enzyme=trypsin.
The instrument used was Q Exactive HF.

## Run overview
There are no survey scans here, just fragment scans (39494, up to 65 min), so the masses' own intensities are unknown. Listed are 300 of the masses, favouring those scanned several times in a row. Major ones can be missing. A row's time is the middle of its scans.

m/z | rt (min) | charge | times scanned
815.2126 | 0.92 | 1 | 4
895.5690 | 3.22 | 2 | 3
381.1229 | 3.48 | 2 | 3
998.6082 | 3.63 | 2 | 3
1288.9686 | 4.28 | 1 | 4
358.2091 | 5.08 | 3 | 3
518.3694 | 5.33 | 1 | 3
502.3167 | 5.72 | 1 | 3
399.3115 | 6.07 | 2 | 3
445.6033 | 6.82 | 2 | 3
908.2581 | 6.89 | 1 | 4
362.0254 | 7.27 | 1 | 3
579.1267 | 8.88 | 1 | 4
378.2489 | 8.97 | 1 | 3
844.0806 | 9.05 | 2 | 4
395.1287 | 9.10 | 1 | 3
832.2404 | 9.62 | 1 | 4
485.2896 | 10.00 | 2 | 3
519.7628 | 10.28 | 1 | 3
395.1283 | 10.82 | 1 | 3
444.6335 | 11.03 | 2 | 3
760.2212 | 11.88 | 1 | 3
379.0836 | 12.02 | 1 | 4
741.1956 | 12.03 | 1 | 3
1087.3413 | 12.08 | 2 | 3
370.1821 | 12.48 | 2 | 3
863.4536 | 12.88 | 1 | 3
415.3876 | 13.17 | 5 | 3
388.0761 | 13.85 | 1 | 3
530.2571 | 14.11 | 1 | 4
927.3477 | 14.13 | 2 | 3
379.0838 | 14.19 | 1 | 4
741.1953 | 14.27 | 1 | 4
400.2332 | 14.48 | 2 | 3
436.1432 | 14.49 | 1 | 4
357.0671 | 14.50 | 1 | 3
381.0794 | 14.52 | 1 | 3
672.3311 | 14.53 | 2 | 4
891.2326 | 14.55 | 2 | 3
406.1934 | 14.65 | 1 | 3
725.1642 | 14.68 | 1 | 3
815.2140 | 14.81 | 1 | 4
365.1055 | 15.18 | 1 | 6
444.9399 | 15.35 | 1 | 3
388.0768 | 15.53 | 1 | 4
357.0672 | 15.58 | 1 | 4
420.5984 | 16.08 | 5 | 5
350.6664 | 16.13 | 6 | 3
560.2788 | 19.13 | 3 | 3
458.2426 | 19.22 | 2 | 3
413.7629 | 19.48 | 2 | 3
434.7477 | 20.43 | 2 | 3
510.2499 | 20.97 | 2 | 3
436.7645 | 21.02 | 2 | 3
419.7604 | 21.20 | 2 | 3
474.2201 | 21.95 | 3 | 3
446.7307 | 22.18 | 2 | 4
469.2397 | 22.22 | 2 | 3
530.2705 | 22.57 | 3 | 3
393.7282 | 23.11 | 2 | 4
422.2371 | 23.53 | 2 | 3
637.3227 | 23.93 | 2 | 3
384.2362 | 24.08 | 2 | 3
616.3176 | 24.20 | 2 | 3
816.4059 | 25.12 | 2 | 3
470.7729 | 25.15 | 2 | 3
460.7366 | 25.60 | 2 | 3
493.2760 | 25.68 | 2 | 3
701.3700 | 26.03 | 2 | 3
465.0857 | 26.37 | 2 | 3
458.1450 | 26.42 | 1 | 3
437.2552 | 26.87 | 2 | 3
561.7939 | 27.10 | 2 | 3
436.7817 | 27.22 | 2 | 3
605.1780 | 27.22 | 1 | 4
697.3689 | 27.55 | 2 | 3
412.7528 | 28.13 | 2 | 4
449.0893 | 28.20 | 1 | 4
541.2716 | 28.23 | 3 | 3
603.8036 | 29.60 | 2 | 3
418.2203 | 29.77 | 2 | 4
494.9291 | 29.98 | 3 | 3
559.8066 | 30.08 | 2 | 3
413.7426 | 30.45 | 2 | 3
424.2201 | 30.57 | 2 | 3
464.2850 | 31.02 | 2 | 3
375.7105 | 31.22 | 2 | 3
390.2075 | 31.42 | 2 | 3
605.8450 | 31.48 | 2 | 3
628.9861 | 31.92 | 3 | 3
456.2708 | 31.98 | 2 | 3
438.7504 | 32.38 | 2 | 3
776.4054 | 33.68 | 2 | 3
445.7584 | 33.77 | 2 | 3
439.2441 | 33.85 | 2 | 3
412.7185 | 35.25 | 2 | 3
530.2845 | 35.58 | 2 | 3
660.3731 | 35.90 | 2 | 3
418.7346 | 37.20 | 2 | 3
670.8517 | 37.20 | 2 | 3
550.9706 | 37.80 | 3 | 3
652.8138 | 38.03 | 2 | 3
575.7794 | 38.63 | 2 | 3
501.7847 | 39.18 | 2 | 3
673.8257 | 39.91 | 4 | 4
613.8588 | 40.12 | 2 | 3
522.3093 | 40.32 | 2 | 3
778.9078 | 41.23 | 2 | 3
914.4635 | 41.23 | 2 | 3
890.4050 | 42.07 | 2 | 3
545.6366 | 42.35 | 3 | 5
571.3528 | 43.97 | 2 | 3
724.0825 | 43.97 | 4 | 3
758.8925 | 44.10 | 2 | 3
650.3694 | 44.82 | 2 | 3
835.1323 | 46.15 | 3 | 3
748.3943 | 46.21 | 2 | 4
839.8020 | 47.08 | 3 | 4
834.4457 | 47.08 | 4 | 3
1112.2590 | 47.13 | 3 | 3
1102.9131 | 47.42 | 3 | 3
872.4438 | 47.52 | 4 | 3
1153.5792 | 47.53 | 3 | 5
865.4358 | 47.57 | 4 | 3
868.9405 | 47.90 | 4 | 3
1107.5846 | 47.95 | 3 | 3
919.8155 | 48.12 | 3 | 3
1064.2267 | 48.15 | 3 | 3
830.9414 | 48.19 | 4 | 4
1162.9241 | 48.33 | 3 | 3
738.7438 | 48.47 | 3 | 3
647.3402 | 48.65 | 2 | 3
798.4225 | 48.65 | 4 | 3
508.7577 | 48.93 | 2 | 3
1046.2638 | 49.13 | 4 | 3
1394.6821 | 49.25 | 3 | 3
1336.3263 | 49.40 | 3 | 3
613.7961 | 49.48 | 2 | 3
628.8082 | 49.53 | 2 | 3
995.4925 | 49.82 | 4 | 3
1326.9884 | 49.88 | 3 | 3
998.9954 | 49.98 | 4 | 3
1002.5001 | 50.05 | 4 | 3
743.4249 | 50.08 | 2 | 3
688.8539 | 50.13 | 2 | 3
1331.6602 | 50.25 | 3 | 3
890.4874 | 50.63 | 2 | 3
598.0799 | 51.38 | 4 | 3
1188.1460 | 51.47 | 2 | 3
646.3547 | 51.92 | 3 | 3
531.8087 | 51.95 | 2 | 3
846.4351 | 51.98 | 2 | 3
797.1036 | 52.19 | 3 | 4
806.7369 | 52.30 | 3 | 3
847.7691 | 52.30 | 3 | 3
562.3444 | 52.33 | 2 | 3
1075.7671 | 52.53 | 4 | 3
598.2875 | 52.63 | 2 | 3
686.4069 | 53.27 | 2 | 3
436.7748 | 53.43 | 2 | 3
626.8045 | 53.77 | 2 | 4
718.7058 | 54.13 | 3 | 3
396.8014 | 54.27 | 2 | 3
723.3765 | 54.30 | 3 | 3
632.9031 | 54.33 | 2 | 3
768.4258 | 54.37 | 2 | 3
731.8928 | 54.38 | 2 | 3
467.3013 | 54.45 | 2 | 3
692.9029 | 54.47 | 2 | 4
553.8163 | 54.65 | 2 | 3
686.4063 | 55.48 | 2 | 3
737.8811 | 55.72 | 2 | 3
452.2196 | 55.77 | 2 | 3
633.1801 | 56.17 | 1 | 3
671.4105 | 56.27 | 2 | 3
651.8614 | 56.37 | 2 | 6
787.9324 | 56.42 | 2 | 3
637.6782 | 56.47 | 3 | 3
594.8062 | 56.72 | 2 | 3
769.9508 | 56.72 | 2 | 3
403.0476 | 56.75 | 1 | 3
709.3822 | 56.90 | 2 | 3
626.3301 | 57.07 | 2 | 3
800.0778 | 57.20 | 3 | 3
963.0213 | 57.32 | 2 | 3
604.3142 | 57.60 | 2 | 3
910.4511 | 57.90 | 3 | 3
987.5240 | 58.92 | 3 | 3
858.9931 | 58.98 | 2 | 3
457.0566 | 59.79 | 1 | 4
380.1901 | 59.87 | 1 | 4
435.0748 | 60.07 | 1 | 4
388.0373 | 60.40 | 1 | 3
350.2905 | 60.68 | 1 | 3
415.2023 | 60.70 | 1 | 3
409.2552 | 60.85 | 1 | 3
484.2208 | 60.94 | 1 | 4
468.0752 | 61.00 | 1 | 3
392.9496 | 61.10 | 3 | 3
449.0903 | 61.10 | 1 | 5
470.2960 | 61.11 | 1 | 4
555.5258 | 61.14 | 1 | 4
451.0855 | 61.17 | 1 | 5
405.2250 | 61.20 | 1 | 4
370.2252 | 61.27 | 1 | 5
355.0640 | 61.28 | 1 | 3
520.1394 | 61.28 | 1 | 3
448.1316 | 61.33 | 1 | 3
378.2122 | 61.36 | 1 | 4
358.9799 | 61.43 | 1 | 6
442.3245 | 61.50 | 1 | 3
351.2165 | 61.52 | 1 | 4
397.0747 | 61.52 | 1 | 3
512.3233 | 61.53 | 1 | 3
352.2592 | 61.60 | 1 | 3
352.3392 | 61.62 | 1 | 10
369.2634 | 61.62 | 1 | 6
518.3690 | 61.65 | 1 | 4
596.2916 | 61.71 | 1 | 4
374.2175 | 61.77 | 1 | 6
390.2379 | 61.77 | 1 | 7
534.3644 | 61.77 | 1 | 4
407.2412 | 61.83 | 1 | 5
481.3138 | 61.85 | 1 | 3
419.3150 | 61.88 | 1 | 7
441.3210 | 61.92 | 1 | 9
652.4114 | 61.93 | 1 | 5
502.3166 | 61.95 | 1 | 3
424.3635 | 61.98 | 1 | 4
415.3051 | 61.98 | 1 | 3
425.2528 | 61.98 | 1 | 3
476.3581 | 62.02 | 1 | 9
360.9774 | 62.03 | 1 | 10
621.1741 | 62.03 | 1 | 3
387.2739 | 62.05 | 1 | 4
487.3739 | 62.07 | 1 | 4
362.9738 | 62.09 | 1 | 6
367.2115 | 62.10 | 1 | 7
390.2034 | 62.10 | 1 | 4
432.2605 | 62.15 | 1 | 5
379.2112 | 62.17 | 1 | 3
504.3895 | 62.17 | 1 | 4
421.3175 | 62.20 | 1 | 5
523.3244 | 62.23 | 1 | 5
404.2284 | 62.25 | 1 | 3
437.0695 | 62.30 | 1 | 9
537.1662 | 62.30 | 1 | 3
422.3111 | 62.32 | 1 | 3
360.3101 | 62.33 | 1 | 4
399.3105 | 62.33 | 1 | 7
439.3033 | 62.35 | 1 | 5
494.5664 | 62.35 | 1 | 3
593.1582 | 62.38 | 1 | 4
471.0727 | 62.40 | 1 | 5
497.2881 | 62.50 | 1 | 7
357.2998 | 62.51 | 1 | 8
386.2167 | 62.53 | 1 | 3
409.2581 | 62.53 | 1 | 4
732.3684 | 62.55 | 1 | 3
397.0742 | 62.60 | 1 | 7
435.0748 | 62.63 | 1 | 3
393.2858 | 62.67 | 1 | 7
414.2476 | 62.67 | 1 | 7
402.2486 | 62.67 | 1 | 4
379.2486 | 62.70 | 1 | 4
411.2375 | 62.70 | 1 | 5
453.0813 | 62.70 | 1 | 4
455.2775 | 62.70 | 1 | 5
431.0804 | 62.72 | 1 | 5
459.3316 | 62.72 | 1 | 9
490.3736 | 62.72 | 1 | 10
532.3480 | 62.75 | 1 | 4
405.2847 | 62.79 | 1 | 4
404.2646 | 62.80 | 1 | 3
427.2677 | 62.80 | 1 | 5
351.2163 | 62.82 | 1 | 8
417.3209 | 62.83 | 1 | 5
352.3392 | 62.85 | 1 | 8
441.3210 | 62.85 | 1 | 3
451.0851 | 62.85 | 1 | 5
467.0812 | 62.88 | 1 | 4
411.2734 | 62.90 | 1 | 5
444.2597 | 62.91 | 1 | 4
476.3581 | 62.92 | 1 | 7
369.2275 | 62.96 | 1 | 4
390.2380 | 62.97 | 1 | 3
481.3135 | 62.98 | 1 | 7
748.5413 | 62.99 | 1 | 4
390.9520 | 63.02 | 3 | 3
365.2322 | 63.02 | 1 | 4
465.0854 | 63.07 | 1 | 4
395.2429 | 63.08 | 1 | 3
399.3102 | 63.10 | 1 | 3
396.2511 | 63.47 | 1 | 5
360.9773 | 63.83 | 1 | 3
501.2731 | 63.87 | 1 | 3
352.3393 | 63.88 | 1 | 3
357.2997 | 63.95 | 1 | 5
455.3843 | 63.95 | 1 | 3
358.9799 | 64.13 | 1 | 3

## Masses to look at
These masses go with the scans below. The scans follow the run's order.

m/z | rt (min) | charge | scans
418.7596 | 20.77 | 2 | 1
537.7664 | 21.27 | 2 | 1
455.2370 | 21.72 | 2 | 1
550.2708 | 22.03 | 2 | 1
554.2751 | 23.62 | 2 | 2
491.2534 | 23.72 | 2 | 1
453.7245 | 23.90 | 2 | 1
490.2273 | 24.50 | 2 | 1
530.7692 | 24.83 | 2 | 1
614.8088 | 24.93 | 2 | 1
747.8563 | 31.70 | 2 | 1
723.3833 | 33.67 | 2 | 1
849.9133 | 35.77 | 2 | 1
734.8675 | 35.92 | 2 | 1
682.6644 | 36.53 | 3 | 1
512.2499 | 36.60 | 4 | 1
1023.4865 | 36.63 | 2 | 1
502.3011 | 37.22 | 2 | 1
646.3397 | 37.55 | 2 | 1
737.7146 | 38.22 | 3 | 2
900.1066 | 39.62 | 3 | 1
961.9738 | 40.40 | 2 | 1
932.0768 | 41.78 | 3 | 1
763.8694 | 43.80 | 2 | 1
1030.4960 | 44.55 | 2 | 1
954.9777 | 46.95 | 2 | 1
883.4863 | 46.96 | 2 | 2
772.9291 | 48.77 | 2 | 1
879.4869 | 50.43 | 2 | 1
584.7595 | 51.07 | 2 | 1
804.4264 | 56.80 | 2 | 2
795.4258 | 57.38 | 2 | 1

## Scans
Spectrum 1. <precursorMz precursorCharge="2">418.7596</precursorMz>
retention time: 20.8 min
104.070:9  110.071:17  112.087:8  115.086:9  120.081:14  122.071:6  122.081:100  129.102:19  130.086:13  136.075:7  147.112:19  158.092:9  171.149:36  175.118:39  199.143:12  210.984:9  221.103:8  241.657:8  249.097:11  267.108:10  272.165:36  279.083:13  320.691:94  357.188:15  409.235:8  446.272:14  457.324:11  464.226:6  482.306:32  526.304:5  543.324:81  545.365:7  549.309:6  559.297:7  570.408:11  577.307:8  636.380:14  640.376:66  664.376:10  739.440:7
Shortlist: unassigned

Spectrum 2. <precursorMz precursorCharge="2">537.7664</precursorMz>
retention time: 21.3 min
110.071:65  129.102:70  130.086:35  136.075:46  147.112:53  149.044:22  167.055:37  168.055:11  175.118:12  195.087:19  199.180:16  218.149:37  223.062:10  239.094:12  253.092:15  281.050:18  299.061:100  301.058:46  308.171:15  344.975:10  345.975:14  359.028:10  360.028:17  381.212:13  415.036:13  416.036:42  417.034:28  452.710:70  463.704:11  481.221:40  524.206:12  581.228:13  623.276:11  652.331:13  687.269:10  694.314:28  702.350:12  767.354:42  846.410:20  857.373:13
Shortlist:
1. LGHDEAAYAK 99%
What each peak is:
* 452.710 = y8++
* 129.102 = y1-H2O
* 110.071 = Imm-H
* 147.112 = y1
* 136.075 = Imm-Y
* 767.354 = y7
* 481.221 = y9++
* 218.149 = y2
* 130.086 = y1-NH3
* 694.314 = b7
* 195.087 = int GH
* 253.092 = int HD
* 308.171 = b3
* 381.212 = y3
* 652.331 = y6
* 857.373 = b8
* 623.276 = b6

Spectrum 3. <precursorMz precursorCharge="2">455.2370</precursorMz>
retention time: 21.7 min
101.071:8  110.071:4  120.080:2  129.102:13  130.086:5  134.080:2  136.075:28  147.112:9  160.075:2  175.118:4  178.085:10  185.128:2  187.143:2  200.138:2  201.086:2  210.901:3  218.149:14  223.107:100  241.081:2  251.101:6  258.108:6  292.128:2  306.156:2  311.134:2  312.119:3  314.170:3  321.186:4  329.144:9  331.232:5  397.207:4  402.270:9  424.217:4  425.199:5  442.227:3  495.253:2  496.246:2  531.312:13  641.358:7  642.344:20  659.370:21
Shortlist:
1. SYQEALAK 99%
What each peak is:
* 223.107 = a2
* 136.075 = Imm-Y
* 659.370 = y6
* 642.344 = y6-NH3
* 218.149 = y2
* 531.312 = y5
* 129.102 = y1-H2O
* 147.112 = y1
* 402.270 = y4
* 329.144 = int QEA
* 101.071 = Imm-Q
* 641.358 = y6-H2O
* 258.108 = int QE
* 251.101 = b2
* 331.232 = y3
* 130.086 = y1-NH3
* 321.186 = y6-H2O++
* 442.227 = int QEAL
* 314.170 = int EAL
* 311.134 = int QEA-H2O
* 185.128 = int AL
* 201.086 = int EA
* 200.138 = y2-H2O
* 292.128 = int YQ

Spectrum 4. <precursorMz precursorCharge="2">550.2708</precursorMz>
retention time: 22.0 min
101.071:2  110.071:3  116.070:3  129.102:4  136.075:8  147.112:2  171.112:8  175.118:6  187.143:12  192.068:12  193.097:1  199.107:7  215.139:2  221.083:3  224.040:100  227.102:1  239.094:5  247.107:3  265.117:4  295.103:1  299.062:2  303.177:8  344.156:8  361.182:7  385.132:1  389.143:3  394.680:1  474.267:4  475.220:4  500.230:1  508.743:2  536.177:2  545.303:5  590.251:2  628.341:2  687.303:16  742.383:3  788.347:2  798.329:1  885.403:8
Shortlist:
1. TLPTPDGDQR 99%
What each peak is:
* 687.303 = y6
* 187.143 = a2
* 885.403 = y8
* 303.177 = y2
* 344.156 = y6++
* 175.118 = y1
* 475.220 = y4
* 215.139 = b2
* 788.347 = y7
* 590.251 = y5
* 101.071 = Imm-Q
* 385.132 = int PDGD
* 394.680 = y7++

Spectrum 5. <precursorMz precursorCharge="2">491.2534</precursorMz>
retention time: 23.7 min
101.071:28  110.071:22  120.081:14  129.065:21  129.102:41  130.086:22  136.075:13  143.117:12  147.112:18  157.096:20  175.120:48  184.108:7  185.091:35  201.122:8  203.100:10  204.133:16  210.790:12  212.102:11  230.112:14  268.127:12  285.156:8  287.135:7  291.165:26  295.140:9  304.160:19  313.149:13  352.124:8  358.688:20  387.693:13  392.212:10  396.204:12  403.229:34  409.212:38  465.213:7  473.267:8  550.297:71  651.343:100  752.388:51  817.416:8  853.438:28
Shortlist:
1. GATTTFVER 99%
What each peak is:
* 651.343 = y5
* 550.297 = y4
* 752.388 = y6
* 175.120 = y1
* 185.091 = int TT-H2O
* 403.229 = y3
* 101.071 = a2
* 853.438 = y7
* 129.065 = b2
* 304.160 = y2
* 230.112 = b3
* 120.081 = Imm-F
* 313.149 = b4-H2O
* 212.102 = b3-H2O
* 203.100 = int TT
* 287.135 = y2-NH3

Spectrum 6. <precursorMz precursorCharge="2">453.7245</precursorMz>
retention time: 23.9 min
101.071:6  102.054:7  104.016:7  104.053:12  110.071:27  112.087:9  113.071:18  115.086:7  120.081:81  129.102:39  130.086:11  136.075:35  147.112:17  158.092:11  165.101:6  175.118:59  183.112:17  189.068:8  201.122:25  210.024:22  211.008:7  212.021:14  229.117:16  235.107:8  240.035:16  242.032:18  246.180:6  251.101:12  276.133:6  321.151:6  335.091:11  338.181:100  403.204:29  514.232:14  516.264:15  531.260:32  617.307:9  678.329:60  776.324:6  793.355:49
Shortlist:
1. LDFQNNR 99%
What each peak is:
* 120.081 = Imm-F
* 678.329 = y5
* 175.118 = y1
* 793.355 = y6
* 531.260 = y4
* 403.204 = y3
* 201.122 = a2
* 229.117 = b2
* 514.232 = y4-NH3
* 158.092 = y1-NH3
* 112.087 = Imm-R-NH3
* 276.133 = int FQ
* 776.324 = y6-NH3
* 101.071 = Imm-Q

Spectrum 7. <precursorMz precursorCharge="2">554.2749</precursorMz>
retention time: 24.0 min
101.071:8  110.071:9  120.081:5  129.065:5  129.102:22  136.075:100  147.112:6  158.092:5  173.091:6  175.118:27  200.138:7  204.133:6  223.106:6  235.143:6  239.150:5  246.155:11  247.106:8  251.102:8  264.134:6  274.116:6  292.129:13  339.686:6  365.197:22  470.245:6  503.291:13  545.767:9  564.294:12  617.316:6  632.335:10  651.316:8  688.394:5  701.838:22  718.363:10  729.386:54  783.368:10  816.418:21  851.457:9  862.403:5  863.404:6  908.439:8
Shortlist:
1. GAYSPESQIR 99%
What each peak is:
* 136.075 = Imm-Y
* 729.386 = y6
* 175.118 = y1
* 365.197 = y6++
* 816.418 = y7
* 503.291 = y4
* 292.129 = b3
* 632.335 = y5
* 251.102 = int YS
* 101.071 = a2
* 223.106 = int YS-CO
* 274.116 = b3-H2O
* 264.134 = a3
* 158.092 = y1-NH3
* 129.065 = b2

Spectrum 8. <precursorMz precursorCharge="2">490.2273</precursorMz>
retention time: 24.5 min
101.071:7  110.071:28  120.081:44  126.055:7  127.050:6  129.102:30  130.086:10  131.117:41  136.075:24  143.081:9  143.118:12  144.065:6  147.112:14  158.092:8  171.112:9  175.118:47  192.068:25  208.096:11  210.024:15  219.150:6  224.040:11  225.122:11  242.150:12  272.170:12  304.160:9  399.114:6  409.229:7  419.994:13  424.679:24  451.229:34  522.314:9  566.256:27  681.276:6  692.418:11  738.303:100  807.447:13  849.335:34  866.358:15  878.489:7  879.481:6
Shortlist:
1. LQGDDFER 99%
What each peak is:
* 738.303 = y6
* 175.118 = y1
* 120.081 = Imm-F
* 849.335 = y7-NH3
* 451.229 = y3
* 566.256 = y4
* 424.679 = y7-H2O++
* 866.358 = y7
* 242.150 = b2
* 225.122 = b2-NH3
* 304.160 = y2
* 158.092 = y1-NH3
* 101.071 = Imm-Q
* 681.276 = y5

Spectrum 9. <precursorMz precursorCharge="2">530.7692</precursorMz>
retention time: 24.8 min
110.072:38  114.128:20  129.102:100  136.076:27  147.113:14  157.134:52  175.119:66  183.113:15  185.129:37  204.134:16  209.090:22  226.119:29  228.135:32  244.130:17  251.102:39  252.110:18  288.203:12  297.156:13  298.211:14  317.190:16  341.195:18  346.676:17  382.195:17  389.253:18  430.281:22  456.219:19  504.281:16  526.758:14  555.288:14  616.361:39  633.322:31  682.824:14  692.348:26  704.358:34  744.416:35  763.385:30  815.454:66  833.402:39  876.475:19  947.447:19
Shortlist:
1. LNEAEDLTR 98%
What each peak is:
* 175.119 = y1
* 833.402 = y7
* 704.358 = y6
* 228.135 = b2
* 633.322 = y5
* 947.447 = y8
* 389.253 = y3
* 244.130 = y4-NH3++
* 504.281 = y4

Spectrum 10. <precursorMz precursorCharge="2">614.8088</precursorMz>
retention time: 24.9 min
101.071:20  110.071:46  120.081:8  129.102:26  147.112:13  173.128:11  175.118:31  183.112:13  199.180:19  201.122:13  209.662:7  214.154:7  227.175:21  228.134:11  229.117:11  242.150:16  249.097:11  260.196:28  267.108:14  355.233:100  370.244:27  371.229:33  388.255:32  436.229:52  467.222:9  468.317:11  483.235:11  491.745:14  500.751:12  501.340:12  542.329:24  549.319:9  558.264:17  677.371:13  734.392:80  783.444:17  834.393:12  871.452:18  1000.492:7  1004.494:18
Shortlist:
1. LDEHGQNFIR 99%
What each peak is:
* 734.392 = y6
* 436.229 = y7++
* 110.071 = Imm-H
* 175.118 = y1
* 101.071 = Imm-Q
* 871.452 = y7
* 558.264 = y9++
* 491.745 = y8-H2O++
* 201.122 = a2
* 677.371 = y5
* 500.751 = y8++
* 229.117 = b2
* 120.081 = Imm-F
* 1000.492 = y8

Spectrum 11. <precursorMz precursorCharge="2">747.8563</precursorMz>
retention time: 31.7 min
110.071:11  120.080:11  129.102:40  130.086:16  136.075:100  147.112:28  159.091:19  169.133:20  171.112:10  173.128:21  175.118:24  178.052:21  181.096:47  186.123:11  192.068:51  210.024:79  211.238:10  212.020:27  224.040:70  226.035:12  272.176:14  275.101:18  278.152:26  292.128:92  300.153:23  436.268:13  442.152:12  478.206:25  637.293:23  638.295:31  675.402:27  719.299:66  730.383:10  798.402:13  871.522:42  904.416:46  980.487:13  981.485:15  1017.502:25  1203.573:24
Shortlist:
1. YQWLGKPNDDMK 99%
What each peak is:
* 136.075 = Imm-Y
* 292.128 = b2
* 719.299 = y6
* 904.416 = y8
* 129.102 = y1-H2O
* 147.112 = y1
* 278.152 = y2
* 1017.502 = y9
* 478.206 = b3
* 1203.573 = y10
* 159.091 = Imm-W
* 275.101 = b2-NH3
* 130.086 = y1-NH3
* 442.152 = int PNDD
* 186.123 = int GK
* 171.112 = int LG

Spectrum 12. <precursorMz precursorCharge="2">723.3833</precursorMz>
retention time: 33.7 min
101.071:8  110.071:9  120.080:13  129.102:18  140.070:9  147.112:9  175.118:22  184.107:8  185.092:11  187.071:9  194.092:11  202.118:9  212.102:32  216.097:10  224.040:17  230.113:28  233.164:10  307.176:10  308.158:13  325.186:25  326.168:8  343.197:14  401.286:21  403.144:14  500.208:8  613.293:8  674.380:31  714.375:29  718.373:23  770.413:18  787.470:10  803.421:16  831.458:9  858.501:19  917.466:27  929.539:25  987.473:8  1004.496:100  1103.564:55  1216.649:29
Shortlist:
1. QTIVSNESADIIR 99%
What each peak is:
* 1004.496 = y9
* 1103.564 = y10
* 212.102 = b2-H2O
* 674.380 = y6
* 714.375 = prec-H2O++
* 1216.649 = y11
* 230.113 = b2
* 917.466 = y8
* 325.186 = b3-H2O
* 175.118 = y1
* 401.286 = y3
* 803.421 = y7
* 403.144 = int ESAD
* 343.197 = b3
* 187.071 = int AD
* 202.118 = a2
* 326.168 = b3-NH3
* 987.473 = y9-NH3
* 101.071 = a1

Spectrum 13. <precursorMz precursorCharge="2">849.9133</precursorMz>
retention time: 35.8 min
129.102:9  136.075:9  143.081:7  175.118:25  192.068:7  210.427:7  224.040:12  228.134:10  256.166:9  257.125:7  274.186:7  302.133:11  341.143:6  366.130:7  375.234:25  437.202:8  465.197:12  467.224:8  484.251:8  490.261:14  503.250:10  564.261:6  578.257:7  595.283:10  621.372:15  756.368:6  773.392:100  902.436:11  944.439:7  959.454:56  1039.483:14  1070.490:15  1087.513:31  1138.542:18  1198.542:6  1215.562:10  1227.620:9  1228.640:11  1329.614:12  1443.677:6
Shortlist:
1. AALNNQQGEPWDTVR 99%
What each peak is:
* 773.392 = y6
* 959.454 = y8
* 1087.513 = y9
* 375.234 = y3
* 175.118 = y1
* 1070.490 = y9-NH3
* 490.261 = y4
* 1329.614 = y11
* 902.436 = y7
* 1215.562 = y10
* 595.283 = b6-NH3
* 228.134 = int LN
* 256.166 = b3
* 467.224 = b5-NH3
* 484.251 = b5
* 143.081 = b2
* 274.186 = y2
* 257.125 = int QQ
* 1198.542 = y10-NH3
* 756.368 = y6-NH3

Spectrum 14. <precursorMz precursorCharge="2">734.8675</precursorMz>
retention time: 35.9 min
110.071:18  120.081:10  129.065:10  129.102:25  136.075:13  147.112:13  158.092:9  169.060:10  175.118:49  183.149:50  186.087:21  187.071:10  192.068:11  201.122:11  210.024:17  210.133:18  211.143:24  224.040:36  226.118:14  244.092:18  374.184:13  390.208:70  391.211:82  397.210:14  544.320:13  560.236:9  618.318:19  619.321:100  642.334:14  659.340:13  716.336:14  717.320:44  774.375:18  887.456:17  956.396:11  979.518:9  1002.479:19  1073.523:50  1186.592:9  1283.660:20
Shortlist:
1. GQPIADIDDLQQR 90%
What each peak is:
* 1073.523 = y9
* 175.118 = y1
* 186.087 = b2
* 1283.660 = y11
* 1002.479 = y8
* 774.375 = y6
* 887.456 = y7
* 642.334 = y11++
* 397.210 = int PIAD
* 659.340 = y5
* 544.320 = y4
* 169.060 = b2-NH3
* 158.092 = a2
* 1186.592 = y10

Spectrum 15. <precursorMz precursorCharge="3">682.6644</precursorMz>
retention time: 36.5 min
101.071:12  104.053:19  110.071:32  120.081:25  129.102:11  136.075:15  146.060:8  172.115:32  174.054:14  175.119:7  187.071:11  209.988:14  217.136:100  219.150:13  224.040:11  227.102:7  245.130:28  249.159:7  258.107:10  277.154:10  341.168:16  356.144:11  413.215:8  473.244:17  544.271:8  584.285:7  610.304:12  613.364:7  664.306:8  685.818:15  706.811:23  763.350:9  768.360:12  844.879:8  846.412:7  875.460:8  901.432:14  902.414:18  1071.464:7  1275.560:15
Shortlist:
1. MIIYLHGFDSTSPGNHEK 99%
What each peak is:
* 217.136 = a2
* 110.071 = Imm-H
* 245.130 = b2
* 120.081 = Imm-F
* 706.811 = y13++
* 104.053 = Imm-M
* 341.168 = y6++
* 1275.560 = y12
* 136.075 = Imm-Y
* 901.432 = y16++
* 768.360 = y7
* 129.102 = y1-H2O
* 277.154 = int IY
* 763.350 = y14++
* 413.215 = y3
* 664.306 = y6-NH3
* 844.879 = y15++
* 584.285 = y5
* 249.159 = int IY-CO
* 1071.464 = y10

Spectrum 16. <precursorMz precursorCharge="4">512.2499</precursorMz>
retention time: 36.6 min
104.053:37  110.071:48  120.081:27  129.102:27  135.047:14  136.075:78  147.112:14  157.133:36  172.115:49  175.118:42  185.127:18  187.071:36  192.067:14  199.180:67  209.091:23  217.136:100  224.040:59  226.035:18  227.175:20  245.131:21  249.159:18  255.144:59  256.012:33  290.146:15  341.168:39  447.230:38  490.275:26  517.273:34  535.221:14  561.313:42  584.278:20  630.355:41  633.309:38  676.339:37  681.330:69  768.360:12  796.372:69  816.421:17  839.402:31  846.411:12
Same neutral mass as scan 15, in a different charge state and at about the same time. The peaks in common include that scan's b2, y5, y6++ and y7.
Shortlist:
1. MIIYLHGFDSTSPGNHEK 90%
What each peak is:
* 217.136 = a2
* 136.075 = Imm-Y
* 681.330 = y6
* 110.071 = Imm-H
* 341.168 = y6++
* 104.053 = Imm-M
* 120.081 = Imm-F
* 129.102 = y1-H2O
* 245.131 = b2
* 584.278 = y5
* 147.112 = y1
* 535.221 = int PGNHE
* 768.360 = y7

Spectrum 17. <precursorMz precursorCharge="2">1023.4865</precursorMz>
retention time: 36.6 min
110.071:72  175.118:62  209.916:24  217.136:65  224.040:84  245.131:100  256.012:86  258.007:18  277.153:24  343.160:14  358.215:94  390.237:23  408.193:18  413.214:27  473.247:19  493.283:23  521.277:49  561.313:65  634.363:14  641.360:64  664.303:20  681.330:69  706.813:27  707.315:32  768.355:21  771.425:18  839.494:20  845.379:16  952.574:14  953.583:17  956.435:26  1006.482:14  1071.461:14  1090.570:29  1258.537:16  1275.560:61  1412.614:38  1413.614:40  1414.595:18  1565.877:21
The same neutral mass as scan 16, at another charge and at about the same time. The peaks in common include scan 16's b2, y6 and y7.
Shortlist:
1. MIIYLHGFDSTSPGNHEK 99%
What each peak is:
* 245.131 = b2
* 358.215 = b3
* 110.071 = Imm-H
* 681.330 = y6
* 217.136 = a2
* 1275.560 = y12
* 521.277 = b4
* 1413.614 = y13 iso1
* 1412.614 = y13
* 707.315 = y13++ iso1
* 706.813 = y13++
* 413.214 = y3
* 956.435 = y9
* 277.153 = int IY
* 493.283 = a4
* 390.237 = int IIY
* 768.355 = y7
* 664.303 = y6-NH3
* 771.425 = b6
* 1258.537 = y12-NH3
* 343.160 = int TSPG
* 634.363 = b5
* 1071.461 = y10

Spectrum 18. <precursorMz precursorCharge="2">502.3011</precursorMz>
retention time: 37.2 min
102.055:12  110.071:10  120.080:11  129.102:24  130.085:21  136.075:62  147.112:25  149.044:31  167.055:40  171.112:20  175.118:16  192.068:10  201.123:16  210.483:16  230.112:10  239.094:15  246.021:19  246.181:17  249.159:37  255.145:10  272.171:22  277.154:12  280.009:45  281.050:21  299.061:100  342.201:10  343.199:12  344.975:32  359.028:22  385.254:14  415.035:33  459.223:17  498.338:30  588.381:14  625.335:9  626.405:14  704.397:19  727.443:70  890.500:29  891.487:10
Shortlist:
1. IYTQLLPR 99%
What each peak is:
* 727.443 = y6
* 136.075 = Imm-Y
* 249.159 = a2
* 498.338 = y4
* 890.500 = y7
* 272.171 = y2
* 175.118 = y1
* 385.254 = y3
* 343.199 = int TQL
* 277.154 = b2
* 255.145 = y2-NH3

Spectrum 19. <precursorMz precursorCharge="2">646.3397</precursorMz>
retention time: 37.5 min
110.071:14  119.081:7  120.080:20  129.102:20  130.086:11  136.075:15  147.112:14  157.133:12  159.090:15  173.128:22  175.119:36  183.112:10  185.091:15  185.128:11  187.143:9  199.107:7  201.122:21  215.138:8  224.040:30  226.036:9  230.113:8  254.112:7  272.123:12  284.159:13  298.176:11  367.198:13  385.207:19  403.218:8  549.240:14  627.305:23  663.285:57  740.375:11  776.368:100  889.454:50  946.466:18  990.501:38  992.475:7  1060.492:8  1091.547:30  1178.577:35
Shortlist:
1. ISTTLLNNMER 99%
What each peak is:
* 776.368 = y6
* 663.285 = y5
* 889.454 = y7
* 990.501 = y8
* 175.119 = y1
* 1178.577 = y10
* 1091.547 = y9
* 173.128 = a2
* 201.122 = b2
* 385.207 = b4-H2O
* 549.240 = y4
* 284.159 = b3-H2O
* 183.112 = b2-H2O
* 187.143 = int TL-CO
* 215.138 = int TL
* 403.218 = b4

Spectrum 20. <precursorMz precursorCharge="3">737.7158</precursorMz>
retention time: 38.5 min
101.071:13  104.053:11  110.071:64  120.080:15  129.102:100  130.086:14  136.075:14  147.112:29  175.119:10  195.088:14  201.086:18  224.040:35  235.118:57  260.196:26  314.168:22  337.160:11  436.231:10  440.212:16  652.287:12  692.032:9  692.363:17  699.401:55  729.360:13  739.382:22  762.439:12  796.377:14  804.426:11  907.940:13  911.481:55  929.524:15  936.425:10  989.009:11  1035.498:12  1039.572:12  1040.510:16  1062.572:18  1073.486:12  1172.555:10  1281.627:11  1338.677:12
Shortlist:
1. HPPFFSTMQVKPDPVQDIK 90%
What each peak is:
* 129.102 = y1-H2O
* 110.071 = Imm-H
* 235.118 = b2
* 699.401 = y6
* 911.481 = y8
* 147.112 = y1
* 260.196 = y2
* 440.212 = int DPVQ
* 120.080 = Imm-F
* 796.377 = b7-H2O
* 130.086 = y1-NH3
* 101.071 = Imm-Q
* 1039.572 = y9
* 652.287 = int PDPVQD
* 1073.486 = b9
* 104.053 = Imm-M
* 989.009 = y17++
* 1172.555 = b10

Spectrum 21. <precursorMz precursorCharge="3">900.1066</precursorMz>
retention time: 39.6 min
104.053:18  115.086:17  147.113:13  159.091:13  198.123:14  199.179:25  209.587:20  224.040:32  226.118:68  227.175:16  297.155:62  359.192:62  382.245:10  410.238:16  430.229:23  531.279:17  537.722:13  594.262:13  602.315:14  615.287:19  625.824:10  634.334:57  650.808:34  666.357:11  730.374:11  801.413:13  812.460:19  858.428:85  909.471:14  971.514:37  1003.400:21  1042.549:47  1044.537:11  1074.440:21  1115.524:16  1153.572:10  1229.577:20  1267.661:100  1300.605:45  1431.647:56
Shortlist:
1. LLGSFNHGSMANAMPQAIGAQATAPDK 99%
What each peak is:
* 1267.661 = y13
* 858.428 = y9
* 226.118 = int PQ
* 297.155 = int PQA
* 359.192 = y3
* 634.334 = y13++
* 1431.647 = b14
* 1042.549 = y11
* 1300.605 = b13
* 971.514 = y10
* 650.808 = b13++
* 199.179 = a2
* 430.229 = y4
* 1229.577 = b12
* 615.287 = b12++
* 104.053 = Imm-M
* 531.279 = y5
* 410.238 = int PQAI
* 227.175 = b2
* 1115.524 = b11
* 198.123 = int PQ-CO
* 602.315 = y6
* 801.413 = y8
* 147.113 = y1
* 730.374 = y7
* 625.824 = y13-NH3++
* 1153.572 = y12-NH3

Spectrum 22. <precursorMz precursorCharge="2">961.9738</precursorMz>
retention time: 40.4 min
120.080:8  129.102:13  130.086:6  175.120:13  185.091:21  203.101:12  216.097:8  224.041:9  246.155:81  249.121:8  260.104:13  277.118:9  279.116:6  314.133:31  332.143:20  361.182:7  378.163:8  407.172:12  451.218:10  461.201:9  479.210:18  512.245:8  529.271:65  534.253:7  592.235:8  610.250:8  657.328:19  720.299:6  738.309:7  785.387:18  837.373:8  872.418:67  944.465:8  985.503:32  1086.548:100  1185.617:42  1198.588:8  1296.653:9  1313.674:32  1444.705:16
Shortlist:
1. TTEFMQVTLSQQPADAR 90%
What each peak is:
* 1086.548 = y10
* 246.155 = y2
* 872.418 = y8
* 529.271 = y5
* 1185.617 = y11
* 1313.674 = y12
* 985.503 = y9
* 314.133 = b3-H2O
* 185.091 = b2-H2O
* 332.143 = b3
* 657.328 = y6
* 479.210 = b4
* 785.387 = y7
* 1444.705 = y13
* 175.120 = y1
* 260.104 = int MQ
* 407.172 = int FMQ
* 203.101 = b2
* 451.218 = a4
* 461.201 = b4-H2O
* 1296.653 = y12-NH3
* 277.118 = int EF
* 512.245 = y5-NH3
* 120.080 = Imm-F
* 216.097 = int SQ
* 249.121 = int EF-CO
* 592.235 = b5-H2O
* 610.250 = b5
* 837.373 = b7
* 378.163 = int TEF
* 361.182 = y3
* 738.309 = b6
* 720.299 = b6-H2O
* 279.116 = int FM

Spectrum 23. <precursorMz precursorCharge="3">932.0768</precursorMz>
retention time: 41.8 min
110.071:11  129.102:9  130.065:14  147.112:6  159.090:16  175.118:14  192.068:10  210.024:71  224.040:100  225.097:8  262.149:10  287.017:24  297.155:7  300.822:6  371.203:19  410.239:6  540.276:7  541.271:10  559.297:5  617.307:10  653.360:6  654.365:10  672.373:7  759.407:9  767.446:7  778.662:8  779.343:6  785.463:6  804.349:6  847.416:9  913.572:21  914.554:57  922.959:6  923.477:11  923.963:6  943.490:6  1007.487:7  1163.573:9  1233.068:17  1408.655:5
Shortlist: unidentified

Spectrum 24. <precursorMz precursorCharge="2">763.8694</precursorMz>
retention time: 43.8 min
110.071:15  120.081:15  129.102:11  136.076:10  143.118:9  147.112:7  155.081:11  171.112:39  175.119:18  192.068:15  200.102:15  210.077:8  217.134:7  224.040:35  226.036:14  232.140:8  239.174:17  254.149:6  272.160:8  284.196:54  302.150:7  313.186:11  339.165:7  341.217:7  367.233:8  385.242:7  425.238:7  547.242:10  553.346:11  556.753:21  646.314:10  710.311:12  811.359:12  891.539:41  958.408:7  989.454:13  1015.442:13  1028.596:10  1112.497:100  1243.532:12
Shortlist:
1. VAIMPGFTYGEEGR 99%
What each peak is:
* 1112.497 = y10
* 284.196 = b3
* 171.112 = b2
* 556.753 = y10++
* 175.119 = y1
* 120.081 = Imm-F
* 1015.442 = y9
* 1243.532 = y11
* 811.359 = y7
* 710.311 = y6
* 155.081 = int PG
* 136.076 = Imm-Y
* 547.242 = y5
* 143.118 = a2
* 232.140 = y2
* 958.408 = y8
* 302.150 = int PGF

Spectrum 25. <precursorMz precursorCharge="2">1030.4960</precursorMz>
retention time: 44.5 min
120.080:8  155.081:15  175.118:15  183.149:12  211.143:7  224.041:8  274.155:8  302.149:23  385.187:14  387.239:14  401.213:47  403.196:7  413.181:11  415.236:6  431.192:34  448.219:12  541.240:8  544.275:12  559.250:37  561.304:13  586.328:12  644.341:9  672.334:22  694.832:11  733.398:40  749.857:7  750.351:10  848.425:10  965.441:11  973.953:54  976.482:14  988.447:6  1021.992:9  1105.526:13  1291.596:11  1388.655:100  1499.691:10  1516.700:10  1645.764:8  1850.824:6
Shortlist:
1. IPGFEQPWEQDFGKPER 99%
What each peak is:
* 1388.655 = y11
* 973.953 = y16++
* 401.213 = y3
* 733.398 = y6
* 559.250 = int PGFEQ
* 431.192 = int PGFE
* 302.149 = int PGF
* 672.334 = b6
* 155.081 = int PG
* 175.118 = y1
* 387.239 = a4
* 976.482 = y8
* 1105.526 = y9
* 544.275 = b5
* 586.328 = y5
* 448.219 = int DFGK
* 183.149 = a2
* 413.181 = int PWE
* 694.832 = y11++
* 1291.596 = y10
* 965.441 = y16-NH3++
* 848.425 = y7
* 1499.691 = y12-NH3
* 750.351 = y12-NH3++
* 644.341 = a6
* 541.240 = int EQPW
* 1645.764 = y13
* 120.080 = Imm-F
* 749.857 = y12-H2O++
* 211.143 = b2
* 415.236 = b4

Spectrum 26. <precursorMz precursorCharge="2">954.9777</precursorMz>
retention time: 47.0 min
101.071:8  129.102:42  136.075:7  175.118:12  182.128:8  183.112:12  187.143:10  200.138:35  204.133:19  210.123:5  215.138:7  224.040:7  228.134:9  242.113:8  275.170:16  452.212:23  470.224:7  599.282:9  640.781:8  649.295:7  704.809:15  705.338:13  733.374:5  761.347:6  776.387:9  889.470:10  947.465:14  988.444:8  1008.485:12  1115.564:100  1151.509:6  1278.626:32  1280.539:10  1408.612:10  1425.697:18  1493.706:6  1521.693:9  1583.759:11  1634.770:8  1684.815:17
Shortlist:
1. [Gln->pyro-Glu]-QITGTFYPELASLNTDR 90%
What each peak is:
* 1115.564 = y10
* 1278.626 = y11
* 1425.697 = y12
* 1684.815 = y15
* 175.118 = y1
* 1583.759 = y14
* 889.470 = y8
* 776.387 = y7
* 101.071 = Imm-Q
* 136.075 = Imm-Y

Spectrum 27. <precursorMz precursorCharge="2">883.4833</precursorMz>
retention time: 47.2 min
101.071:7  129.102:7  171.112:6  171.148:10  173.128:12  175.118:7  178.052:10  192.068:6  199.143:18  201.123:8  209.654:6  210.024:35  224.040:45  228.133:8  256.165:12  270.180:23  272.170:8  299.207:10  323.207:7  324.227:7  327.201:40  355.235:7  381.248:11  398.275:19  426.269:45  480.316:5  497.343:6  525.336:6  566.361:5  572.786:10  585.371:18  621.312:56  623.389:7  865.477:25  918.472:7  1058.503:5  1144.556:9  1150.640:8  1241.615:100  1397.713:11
Shortlist:
1. VVAVGVPPESMDLSIPR 75%
What each peak is:
* 1241.615 = y11
* 621.312 = y11++
* 426.269 = b5
* 327.201 = int VAVG
* 270.180 = b3
* 398.275 = a5
* 199.143 = b2
* 585.371 = y5
* 256.165 = int VGV
* 173.128 = int LS-CO
* 1397.713 = y13
* 171.148 = a2
* 572.786 = y10++
* 1144.556 = y10
* 272.170 = y2
* 228.133 = int AVG
* 201.123 = int LS
* 175.118 = y1
* 918.472 = y8
* 171.112 = int VA
* 497.343 = a6
* 525.336 = b6

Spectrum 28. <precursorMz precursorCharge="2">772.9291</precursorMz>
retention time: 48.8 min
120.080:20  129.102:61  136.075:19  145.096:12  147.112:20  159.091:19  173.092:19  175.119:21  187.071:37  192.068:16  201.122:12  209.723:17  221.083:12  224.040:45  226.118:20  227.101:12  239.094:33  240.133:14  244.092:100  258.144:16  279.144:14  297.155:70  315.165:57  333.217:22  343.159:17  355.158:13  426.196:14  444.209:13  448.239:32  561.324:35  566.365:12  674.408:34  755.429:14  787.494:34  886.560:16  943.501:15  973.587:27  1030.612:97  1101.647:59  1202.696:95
Shortlist:
1. ADGVTAGSVLLLDSVK 99%
What each peak is:
* 244.092 = b3
* 1030.612 = y10
* 1202.696 = y12
* 129.102 = y1-H2O
* 1101.647 = y11
* 315.165 = a4
* 187.071 = b2
* 561.324 = y5
* 787.494 = y7
* 674.408 = y6
* 448.239 = y4
* 973.587 = y9
* 147.112 = y1
* 173.092 = int TA
* 343.159 = b4
* 886.560 = y8
* 258.144 = int GVT
* 240.133 = int GVT-H2O
* 426.196 = b5-H2O
* 444.209 = b5
* 145.096 = int TA-CO
* 201.122 = int VT

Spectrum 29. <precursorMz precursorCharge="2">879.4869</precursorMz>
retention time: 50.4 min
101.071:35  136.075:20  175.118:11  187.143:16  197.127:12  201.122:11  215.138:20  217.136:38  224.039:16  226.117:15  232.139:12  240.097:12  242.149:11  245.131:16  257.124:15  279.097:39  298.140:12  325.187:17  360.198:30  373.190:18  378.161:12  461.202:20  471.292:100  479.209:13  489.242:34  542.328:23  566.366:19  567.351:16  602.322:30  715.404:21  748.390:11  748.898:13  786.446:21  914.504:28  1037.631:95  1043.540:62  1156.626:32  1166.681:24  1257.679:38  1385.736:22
Shortlist:
1. YDVTLEPATLLAPQVK 90%
What each peak is:
* 471.292 = y4
* 1037.631 = y10
* 279.097 = b2
* 101.071 = Imm-Q
* 1166.681 = y11
* 542.328 = y5
* 136.075 = Imm-Y
* 461.202 = b4-H2O
* 325.187 = int PQV
* 567.351 = int PATLLA
* 479.209 = b4
* 378.161 = b3
* 298.140 = int EPA

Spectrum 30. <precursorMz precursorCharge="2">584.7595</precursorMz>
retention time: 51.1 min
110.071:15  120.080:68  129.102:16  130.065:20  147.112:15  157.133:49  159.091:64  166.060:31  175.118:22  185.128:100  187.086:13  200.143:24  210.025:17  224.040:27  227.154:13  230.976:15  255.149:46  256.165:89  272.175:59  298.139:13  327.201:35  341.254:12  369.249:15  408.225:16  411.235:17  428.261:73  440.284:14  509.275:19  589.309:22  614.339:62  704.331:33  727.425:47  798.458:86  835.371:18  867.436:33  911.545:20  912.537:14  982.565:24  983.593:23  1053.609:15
Shortlist:
1. ADFMDWVER 99%
What each peak is:
* 120.080 = Imm-F
* 159.091 = Imm-W
* 704.331 = y5
* 175.118 = y1
* 589.309 = y4
* 835.371 = y6
Likely co-fragmented peptide: IAAIALWPVGR (2+, m/z 583.86): b2 185.128, b3 256.165, b4 369.249, y4 428.261, b5 440.284, y5 614.339, y6 727.425, y7 798.458, y8 911.545

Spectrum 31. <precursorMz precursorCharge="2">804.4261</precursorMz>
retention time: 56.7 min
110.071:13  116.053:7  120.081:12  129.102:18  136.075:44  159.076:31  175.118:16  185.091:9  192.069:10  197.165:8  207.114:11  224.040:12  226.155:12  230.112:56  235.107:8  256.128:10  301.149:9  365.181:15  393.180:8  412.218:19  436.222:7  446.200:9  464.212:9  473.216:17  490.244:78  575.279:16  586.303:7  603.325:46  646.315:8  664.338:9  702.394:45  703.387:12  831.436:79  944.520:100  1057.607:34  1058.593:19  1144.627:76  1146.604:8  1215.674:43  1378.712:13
Shortlist:
1. TGAYASLLEVLPSMR 99%
What each peak is:
* 944.520 = y8
* 831.436 = y7
* 490.244 = y4
* 1144.627 = y10
* 230.112 = b3
* 603.325 = y5
* 702.394 = y6
* 136.075 = Imm-Y
* 1215.674 = b12
* 1057.607 = y9
* 159.076 = b2
* 473.216 = y4-NH3
* 175.118 = y1
* 365.181 = a4
* 207.114 = int AY-CO
* 446.200 = b5-H2O
* 464.212 = b5
* 185.091 = int PS
* 235.107 = int AY
* 646.315 = b7-H2O
* 393.180 = b4
* 586.303 = y5-NH3

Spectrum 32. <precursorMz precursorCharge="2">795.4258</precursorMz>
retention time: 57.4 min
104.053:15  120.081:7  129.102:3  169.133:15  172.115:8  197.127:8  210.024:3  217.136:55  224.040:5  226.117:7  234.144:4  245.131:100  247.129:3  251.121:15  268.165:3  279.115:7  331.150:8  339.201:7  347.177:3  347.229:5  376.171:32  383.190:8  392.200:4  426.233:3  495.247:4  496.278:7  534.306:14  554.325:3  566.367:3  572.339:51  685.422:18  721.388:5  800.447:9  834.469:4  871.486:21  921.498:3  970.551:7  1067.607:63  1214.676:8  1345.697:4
Shortlist:
1. MLMFPVADLPQLSK 99%
What each peak is:
* 245.131 = b2
* 1067.607 = y10
* 217.136 = a2
* 572.339 = y5
* 376.171 = b3
* 871.486 = y8
* 685.422 = y6
* 104.053 = Imm-M
* 251.121 = int MF-CO
* 169.133 = int PV-CO
* 534.306 = y10++
* 800.447 = y7
* 1214.676 = y11
* 197.127 = int PV
* 383.190 = int PVAD
* 970.551 = y9
* 339.201 = int LPQ
* 496.278 = int PVADL
* 226.117 = int PQ
* 279.115 = int MF
* 120.081 = Imm-F
* 347.229 = y3
* 721.388 = y13-NH3++
* 234.144 = y2
* 392.200 = int LMF
* 426.233 = int PQLS
* 129.102 = y1-H2O
* 268.165 = int PVA
* 554.325 = y5-H2O

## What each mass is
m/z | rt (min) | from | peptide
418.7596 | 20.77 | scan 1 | unlabelled
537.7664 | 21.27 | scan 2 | LGHDEAAYAK
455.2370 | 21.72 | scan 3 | SYQEALAK
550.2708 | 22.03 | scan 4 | TLPTPDGDQR
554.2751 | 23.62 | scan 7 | GAYSPESQIR
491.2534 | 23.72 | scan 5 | GATTTFVER
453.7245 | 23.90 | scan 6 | LDFQNNR
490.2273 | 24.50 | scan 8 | LQGDDFER
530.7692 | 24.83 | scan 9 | LNEAEDLTR
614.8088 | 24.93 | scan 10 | LDEHGQNFIR
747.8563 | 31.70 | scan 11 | YQWLGKPNDDMK
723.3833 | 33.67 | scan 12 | QTIVSNESADIIR
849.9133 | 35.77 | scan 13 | AALNNQQGEPWDTVR
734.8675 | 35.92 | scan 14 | GQPIADIDDLQQR
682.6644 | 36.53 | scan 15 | MIIYLHGFDSTSPGNHEK
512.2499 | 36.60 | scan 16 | MIIYLHGFDSTSPGNHEK
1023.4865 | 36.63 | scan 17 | MIIYLHGFDSTSPGNHEK
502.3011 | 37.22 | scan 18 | IYTQLLPR
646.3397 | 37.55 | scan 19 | ISTTLLNNMER
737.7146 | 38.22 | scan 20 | HPPFFSTMQVKPDPVQDIK
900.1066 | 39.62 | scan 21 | LLGSFNHGSMANAMPQAIGAQATAPDK
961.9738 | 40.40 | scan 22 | TTEFMQVTLSQQPADAR
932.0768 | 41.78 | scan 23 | unlabelled
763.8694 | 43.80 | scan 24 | VAIMPGFTYGEEGR
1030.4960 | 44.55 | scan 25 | IPGFEQPWEQDFGKPER
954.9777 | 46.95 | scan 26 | [Gln->pyro-Glu]-QITGTFYPELASLNTDR
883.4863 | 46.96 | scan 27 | VVAVGVPPESMDLSIPR (uncertain)
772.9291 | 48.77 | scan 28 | ADGVTAGSVLLLDSVK
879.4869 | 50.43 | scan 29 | YDVTLEPATLLAPQVK
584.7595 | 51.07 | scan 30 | ADFMDWVER
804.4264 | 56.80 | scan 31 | TGAYASLLEVLPSMR
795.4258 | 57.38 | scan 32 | MLMFPVADLPQLSK